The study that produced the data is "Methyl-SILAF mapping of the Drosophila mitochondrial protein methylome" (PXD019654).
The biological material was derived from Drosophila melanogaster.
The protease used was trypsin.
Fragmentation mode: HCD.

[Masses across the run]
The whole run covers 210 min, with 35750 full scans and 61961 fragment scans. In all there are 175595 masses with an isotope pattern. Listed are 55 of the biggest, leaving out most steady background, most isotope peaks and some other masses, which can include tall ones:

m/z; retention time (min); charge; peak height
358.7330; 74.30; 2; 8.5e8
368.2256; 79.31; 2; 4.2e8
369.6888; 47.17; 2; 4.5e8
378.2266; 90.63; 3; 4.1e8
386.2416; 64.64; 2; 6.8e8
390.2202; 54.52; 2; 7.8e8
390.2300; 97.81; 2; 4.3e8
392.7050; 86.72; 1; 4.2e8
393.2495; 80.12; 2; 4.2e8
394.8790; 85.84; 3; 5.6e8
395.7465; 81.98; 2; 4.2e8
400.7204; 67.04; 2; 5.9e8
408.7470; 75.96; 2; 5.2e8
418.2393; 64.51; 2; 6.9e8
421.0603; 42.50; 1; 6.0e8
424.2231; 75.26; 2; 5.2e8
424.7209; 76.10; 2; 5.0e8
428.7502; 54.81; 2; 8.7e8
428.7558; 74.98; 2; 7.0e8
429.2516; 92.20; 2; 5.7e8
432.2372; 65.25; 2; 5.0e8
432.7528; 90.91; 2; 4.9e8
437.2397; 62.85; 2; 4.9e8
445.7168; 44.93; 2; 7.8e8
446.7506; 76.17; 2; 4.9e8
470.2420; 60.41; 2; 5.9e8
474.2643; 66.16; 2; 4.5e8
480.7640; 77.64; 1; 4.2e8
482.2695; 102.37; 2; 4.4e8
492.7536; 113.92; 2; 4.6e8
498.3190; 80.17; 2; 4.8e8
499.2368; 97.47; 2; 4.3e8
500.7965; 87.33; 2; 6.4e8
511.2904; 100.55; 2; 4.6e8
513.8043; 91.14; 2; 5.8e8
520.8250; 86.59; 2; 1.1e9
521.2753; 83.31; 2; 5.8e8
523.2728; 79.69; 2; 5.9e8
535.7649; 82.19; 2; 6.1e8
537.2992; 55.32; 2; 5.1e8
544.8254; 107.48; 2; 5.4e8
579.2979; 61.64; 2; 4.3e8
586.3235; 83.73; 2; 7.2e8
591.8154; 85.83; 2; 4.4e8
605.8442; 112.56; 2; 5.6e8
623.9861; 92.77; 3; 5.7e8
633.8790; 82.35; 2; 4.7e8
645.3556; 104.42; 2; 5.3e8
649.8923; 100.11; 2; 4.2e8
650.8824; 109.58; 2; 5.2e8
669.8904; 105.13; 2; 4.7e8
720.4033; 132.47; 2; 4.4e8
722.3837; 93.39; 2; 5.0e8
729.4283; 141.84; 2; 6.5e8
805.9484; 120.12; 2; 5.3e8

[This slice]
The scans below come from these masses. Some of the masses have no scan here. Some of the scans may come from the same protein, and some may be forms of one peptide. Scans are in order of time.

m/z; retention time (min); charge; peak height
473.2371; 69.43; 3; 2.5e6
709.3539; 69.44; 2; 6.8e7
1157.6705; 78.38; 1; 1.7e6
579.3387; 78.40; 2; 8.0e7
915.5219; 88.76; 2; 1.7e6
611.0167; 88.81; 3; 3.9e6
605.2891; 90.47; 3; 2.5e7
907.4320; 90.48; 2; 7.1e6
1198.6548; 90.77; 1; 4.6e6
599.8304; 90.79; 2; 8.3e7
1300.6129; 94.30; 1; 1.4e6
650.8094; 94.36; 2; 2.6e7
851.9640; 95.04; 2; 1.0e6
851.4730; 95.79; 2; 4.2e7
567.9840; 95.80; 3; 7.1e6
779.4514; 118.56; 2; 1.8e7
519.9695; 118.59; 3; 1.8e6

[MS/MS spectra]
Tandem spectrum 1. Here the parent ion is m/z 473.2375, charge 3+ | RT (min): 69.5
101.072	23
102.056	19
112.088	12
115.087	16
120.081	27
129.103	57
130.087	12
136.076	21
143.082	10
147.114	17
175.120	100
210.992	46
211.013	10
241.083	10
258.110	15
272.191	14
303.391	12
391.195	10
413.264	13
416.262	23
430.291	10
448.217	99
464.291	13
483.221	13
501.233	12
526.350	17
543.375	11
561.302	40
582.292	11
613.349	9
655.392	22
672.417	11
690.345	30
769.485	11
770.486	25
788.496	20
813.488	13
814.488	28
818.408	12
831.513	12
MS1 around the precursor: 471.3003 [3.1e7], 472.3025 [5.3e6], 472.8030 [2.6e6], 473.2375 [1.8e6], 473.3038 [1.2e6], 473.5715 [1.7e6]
Ion assignments: 101.072 imm. Q; 102.056 imm. E; 112.088 imm. R-NH3; 115.087 a2; 143.082 b2; 175.120 y1; 391.195 y3; 448.217 y4; 483.221 b5-H2O; 501.233 b5; 561.302 y5; 582.292 b6-H2O; 690.345 y6; 818.408 y7
Proposed sequence: AAQETVQELGSER (0.99)

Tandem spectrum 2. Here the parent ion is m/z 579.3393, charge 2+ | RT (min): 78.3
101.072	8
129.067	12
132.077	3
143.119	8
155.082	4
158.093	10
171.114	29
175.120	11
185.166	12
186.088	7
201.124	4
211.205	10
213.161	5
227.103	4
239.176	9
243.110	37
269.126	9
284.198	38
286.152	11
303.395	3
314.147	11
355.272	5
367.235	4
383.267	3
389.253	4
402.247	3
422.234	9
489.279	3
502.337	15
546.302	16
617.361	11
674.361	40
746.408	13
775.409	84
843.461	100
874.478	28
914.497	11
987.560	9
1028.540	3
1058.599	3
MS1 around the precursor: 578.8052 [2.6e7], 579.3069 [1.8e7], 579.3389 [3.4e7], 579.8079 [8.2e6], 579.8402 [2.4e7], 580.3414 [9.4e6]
Ion assignments: 143.119 a2; 158.093 y1-NH3; 171.114 b2; 175.120 y1; 185.166 internal LV-CO; 186.088 internal GAG; 201.124 internal VT; 213.161 internal LV; 284.198 b3; 355.272 a4; 383.267 b4; 402.247 y4; 489.279 y5; 546.302 y6; 674.361 y8; 775.409 y9; 874.478 y10; 987.560 y11; 1058.599 y12
Proposed sequence: VALVTGAGSGIGR (0.99)
Likely also present: GANAPEDLTLR, charge 2, m/z 578.81; its peaks: 129.067 b2; 243.110 b3; 314.147 b4; 389.253 y3; 502.337 y4; 617.361 y5; 746.408 y6; 843.461 y7; 914.497 y8; 1028.540 y9

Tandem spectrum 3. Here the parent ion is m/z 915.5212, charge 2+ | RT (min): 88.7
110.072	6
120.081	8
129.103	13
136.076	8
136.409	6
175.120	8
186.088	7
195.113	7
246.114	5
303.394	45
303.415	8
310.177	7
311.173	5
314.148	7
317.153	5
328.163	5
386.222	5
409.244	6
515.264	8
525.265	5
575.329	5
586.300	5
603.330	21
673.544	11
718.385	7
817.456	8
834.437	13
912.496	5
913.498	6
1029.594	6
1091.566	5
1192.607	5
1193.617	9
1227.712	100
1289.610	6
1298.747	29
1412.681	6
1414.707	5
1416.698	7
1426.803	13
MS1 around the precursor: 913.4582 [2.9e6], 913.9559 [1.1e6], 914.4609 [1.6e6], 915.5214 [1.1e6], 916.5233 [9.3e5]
Ion assignments: 120.081 imm. F; 175.120 y1; 328.163 internal QQA; 386.222 b3-H2O; 515.264 b4-NH3; 575.329 a5; 586.300 b5-NH3; 603.330 b5; 718.385 y7; 817.456 y8; 1227.712 y12; 1298.747 y13; 1426.803 y14
Proposed sequence: KFQQAPTIVVNSAGITR (0.90)

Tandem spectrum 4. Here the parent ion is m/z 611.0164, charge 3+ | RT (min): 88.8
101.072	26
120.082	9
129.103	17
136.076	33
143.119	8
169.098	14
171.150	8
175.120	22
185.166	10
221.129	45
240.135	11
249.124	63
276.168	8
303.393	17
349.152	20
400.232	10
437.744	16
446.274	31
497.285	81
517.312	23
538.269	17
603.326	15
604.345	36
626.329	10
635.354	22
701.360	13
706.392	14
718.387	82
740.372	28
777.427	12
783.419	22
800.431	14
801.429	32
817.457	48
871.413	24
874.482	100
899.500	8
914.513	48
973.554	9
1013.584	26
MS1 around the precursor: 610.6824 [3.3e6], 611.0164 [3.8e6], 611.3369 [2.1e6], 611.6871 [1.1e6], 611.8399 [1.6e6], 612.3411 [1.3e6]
Ion assignments: 101.072 imm. Q; 120.082 imm. F; 169.098 internal AP; 175.120 y1; 276.168 b2; 446.274 y4; 517.312 y5; 603.326 b5; 604.345 y6; 701.360 y7-NH3; 718.387 y7; 783.419 b7-H2O; 800.431 y8-NH3; 801.429 b7; 817.457 y8; 899.500 y9-NH3; 914.513 b8; 1013.584 b9
Proposed sequence: KFQQAPTIVVNSAGITR as its M+1 isotope (0.99)

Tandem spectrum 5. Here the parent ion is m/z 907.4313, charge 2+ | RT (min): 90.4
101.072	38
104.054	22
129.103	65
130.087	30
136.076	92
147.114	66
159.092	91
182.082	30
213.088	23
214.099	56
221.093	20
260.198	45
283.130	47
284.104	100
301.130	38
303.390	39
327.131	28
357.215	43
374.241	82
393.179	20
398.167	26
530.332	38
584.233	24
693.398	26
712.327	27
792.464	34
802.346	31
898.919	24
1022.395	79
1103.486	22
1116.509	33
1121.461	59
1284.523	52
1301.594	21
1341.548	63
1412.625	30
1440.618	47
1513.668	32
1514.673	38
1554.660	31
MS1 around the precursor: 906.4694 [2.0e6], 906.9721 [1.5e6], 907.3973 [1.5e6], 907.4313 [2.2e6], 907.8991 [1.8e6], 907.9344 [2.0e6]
Ion assignments: 104.054 imm. M; 129.103 y1-H2O; 130.087 y1-NH3; 136.076 imm. Y; 147.114 y1; 221.093 internal YG; 260.198 y2; 357.215 y3-NH3; 374.241 y3; 530.332 y5; 693.398 y6; 792.464 y7; 898.919 prec-NH3²⁺; 1022.395 b8; 1121.461 b9; 1284.523 b10; 1341.548 b11; 1412.625 a12; 1440.618 b12; 1554.660 b13
Proposed sequence: MPERDYDDVYGVNLK (0.99)

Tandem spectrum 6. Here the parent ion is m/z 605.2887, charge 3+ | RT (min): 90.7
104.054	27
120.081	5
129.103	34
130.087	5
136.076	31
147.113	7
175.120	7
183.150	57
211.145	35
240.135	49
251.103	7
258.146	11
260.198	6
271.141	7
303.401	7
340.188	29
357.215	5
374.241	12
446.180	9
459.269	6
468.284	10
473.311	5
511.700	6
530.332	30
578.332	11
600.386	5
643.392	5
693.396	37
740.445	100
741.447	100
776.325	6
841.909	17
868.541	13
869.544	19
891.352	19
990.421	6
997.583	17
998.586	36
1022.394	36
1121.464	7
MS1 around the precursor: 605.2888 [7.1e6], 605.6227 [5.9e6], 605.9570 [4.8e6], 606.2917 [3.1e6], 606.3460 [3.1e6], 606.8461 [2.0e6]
Same neutral mass as scan 5, in a different charge state and at about the same time. The peaks in common include scan 5's b8, b9, y1, y2, y3, y5 and y6.
Ion assignments: 104.054 imm. M; 129.103 y1-H2O; 130.087 y1-NH3; 136.076 imm. Y; 147.113 y1; 260.198 y2; 271.141 internal GVN; 357.215 y3-NH3; 374.241 y3; 473.311 y4; 511.700 b8²⁺; 530.332 y5; 693.396 y6; 776.325 internal PERDYD; 841.909 y14²⁺; 1022.394 b8; 1121.464 b9
Proposed sequence: MPERDYDDVYGVNLK (0.99)

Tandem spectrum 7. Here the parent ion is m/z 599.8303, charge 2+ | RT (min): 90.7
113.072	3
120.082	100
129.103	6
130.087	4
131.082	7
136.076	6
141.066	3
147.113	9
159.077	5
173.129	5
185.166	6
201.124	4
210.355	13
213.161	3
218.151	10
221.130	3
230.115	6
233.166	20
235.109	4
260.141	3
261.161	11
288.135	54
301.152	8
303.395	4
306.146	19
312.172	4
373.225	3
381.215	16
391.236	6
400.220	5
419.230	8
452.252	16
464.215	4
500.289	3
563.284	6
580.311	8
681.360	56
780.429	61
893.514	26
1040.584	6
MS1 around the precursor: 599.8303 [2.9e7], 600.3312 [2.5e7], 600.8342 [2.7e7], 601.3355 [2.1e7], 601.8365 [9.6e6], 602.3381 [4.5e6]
Ion assignments: 120.082 imm. F; 129.103 y1-H2O; 130.087 y1-NH3; 131.082 a2; 136.076 imm. Y; 141.066 b2-H2O; 147.113 y1; 159.077 b2; 185.166 internal LV-CO; 201.124 y2-NH3; 213.161 internal LV; 218.151 y2; 230.115 internal TQ; 233.166 internal FL-CO; 235.109 internal AY; 261.161 internal FL; 288.135 b3-H2O; 301.152 internal TQA; 306.146 b3; 381.215 y3; 391.236 a4; 400.220 internal VTQA; 419.230 b4; 452.252 y4; 464.215 internal TQAY; 500.289 b5-H2O; 563.284 y5-NH3; 580.311 y5; 681.360 y6; 780.429 y7; 893.514 y8; 1040.584 y9
Proposed sequence: GTFLVTQAYAK (0.99)

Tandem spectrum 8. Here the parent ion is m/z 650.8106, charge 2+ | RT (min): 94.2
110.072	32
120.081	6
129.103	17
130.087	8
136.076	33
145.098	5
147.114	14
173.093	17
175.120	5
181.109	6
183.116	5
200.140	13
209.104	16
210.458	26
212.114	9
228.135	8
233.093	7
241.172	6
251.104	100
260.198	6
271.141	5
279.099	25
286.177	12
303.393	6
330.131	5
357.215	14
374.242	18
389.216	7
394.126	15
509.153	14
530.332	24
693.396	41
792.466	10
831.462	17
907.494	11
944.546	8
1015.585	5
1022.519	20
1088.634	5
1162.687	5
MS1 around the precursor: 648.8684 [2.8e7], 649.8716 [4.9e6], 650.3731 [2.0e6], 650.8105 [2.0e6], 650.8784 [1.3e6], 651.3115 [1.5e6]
Compared with scan 6, the neutral mass is about 513.24 Da lighter. The peaks in common include scan 6's y1, y2, y3, y5 and y6. Shifted by that mass: that scan's b8 to 509.153 (b4 here).
Ion assignments: 129.103 y1-H2O; 130.087 y1-NH3; 136.076 imm. Y; 147.114 y1; 200.140 internal NL-CO; 228.135 internal NL; 251.104 a2; 260.198 y2; 271.141 internal GVN; 279.099 b2; 330.131 internal DDV; 357.215 y3-NH3; 374.242 y3; 394.126 b3; 509.153 b4; 530.332 y5; 693.396 y6; 792.466 y7; 907.494 y8; 1022.519 y9
Proposed sequence: DYDDVYGVNLK (0.99)

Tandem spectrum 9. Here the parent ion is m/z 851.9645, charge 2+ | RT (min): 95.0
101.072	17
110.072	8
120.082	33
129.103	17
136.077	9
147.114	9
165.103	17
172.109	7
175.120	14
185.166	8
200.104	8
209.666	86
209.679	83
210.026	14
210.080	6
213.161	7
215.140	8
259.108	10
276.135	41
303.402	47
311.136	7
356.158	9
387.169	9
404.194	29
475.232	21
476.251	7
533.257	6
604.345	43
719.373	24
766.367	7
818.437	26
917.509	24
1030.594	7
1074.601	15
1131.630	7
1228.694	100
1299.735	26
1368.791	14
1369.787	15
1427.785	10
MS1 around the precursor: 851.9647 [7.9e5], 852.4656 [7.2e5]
Ion assignments: 101.072 imm. Q; 120.082 imm. F; 172.109 internal QA-CO; 175.120 y1; 185.166 internal IV-CO; 200.104 internal QA; 213.161 internal IV; 215.140 internal TI; 259.108 b2-NH3; 276.135 b2; 387.169 b3-NH3; 404.194 b3; 475.232 b4; 604.345 y6; 719.373 y7; 818.437 y8; 917.509 y9; 1030.594 y10; 1228.694 y12; 1299.735 y13; 1427.785 y14
Proposed sequence: FQQAPTIVVN[+0.9840]SAGITR (0.99)

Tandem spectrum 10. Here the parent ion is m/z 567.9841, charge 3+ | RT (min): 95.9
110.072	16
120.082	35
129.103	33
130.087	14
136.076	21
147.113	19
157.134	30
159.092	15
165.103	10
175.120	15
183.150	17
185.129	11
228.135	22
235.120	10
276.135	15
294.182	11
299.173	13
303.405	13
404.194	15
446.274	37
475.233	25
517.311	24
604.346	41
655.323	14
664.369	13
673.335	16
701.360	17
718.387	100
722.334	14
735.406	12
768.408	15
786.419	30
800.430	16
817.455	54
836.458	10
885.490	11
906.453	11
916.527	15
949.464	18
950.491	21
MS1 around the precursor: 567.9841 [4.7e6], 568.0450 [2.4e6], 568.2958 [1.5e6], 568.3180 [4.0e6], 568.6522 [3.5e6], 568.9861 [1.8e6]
Compared with scan 9, the neutral mass is about 0.98 Da lighter. The peaks in common include that scan's b2, b3, b4, y1 and y6. Moved by the same mass: scan 9's y7 to 718.387, y8 to 817.455, y9 to 916.527.
Ion assignments: 120.082 imm. F; 175.120 y1; 276.135 b2; 404.194 b3; 446.274 y4; 475.233 b4; 517.311 y5; 604.346 y6; 655.323 b6-H2O; 673.335 b6; 701.360 y7-NH3; 718.387 y7; 768.408 b7-H2O; 786.419 b7; 800.430 y8-NH3; 817.455 y8; 885.490 b8; 916.527 y9
Proposed sequence: FQQAPTIVVNSAGITR (0.99)
Likely also present: ALNTALEQFK, charge 2, m/z 567.81; its peaks: 147.113 y1; 185.129 b2; 294.182 y2; 299.173 b3; 664.369 y5; 735.406 y6; 836.458 y7

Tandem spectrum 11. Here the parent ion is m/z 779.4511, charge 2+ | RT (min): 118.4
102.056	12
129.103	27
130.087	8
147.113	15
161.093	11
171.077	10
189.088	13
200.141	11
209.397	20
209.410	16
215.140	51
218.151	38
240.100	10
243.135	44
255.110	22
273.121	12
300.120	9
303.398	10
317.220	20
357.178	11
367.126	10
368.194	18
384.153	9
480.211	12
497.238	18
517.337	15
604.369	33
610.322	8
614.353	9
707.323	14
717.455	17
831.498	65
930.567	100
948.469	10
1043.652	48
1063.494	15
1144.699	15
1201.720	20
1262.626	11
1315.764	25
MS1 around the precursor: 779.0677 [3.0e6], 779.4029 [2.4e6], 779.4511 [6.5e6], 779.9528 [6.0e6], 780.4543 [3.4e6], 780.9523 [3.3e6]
Ion assignments: 102.056 imm. E; 129.103 y1-H2O; 130.087 y1-NH3; 147.113 y1; 200.141 y2-H2O; 215.140 a2; 218.151 y2; 243.135 b2; 255.110 internal NGT-H2O; 273.121 internal NGT; 317.220 y3; 357.178 b3; 497.238 b5-H2O; 517.337 y5; 604.369 y6; 610.322 b6-H2O; 717.455 y7; 831.498 y8; 930.567 y9; 1043.652 y10; 1144.699 y11; 1201.720 y12; 1315.764 y13
Proposed sequence: LENGTIVNLSSIVAK (0.99)

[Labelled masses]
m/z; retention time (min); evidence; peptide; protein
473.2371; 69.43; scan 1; AAQETVQELGSER; CG3603-PA (B4F631)
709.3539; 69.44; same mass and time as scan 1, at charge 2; AAQETVQELGSER; CG3603-PA (B4F631)
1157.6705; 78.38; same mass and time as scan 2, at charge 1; VALVTGAGSGIGR; CG3603-PA (B4F631)
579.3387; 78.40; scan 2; VALVTGAGSGIGR; CG3603-PA (B4F631)
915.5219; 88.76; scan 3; KFQQAPTIVVNSAGITR; CG3603-PA (B4F631)
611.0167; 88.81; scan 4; KFQQAPTIVVNSAGITR as its M+1 isotope; CG3603-PA (B4F631)
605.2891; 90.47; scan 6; MPERDYDDVYGVNLK; CG3603-PA (B4F631)
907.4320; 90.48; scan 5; MPERDYDDVYGVNLK; CG3603-PA (B4F631)
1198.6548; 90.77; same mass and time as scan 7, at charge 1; GTFLVTQAYAK; CG3603-PA (B4F631)
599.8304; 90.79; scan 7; GTFLVTQAYAK; CG3603-PA (B4F631)
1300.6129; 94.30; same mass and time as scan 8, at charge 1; DYDDVYGVNLK; CG3603-PA (B4F631)
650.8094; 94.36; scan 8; DYDDVYGVNLK; CG3603-PA (B4F631)
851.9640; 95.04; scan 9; FQQAPTIVVN[+0.9840]SAGITR; CG3603-PA (B4F631)
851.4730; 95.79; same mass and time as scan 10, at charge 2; FQQAPTIVVNSAGITR; CG3603-PA (B4F631)
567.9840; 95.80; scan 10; FQQAPTIVVNSAGITR; CG3603-PA (B4F631)
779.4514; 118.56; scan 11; LENGTIVNLSSIVAK; CG3603-PA (B4F631)
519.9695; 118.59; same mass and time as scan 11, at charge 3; LENGTIVNLSSIVAK; CG3603-PA (B4F631)

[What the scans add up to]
- Scans 1, 2, 3, 4, 5, 6, 7, 8, 9, 10 and 11: 8 peptides of CG3603-PA (CG3603, B4F631). These scans cover residues 10-22, 44-56, 80-96, 103-128 and 135-149 of its 249 residues.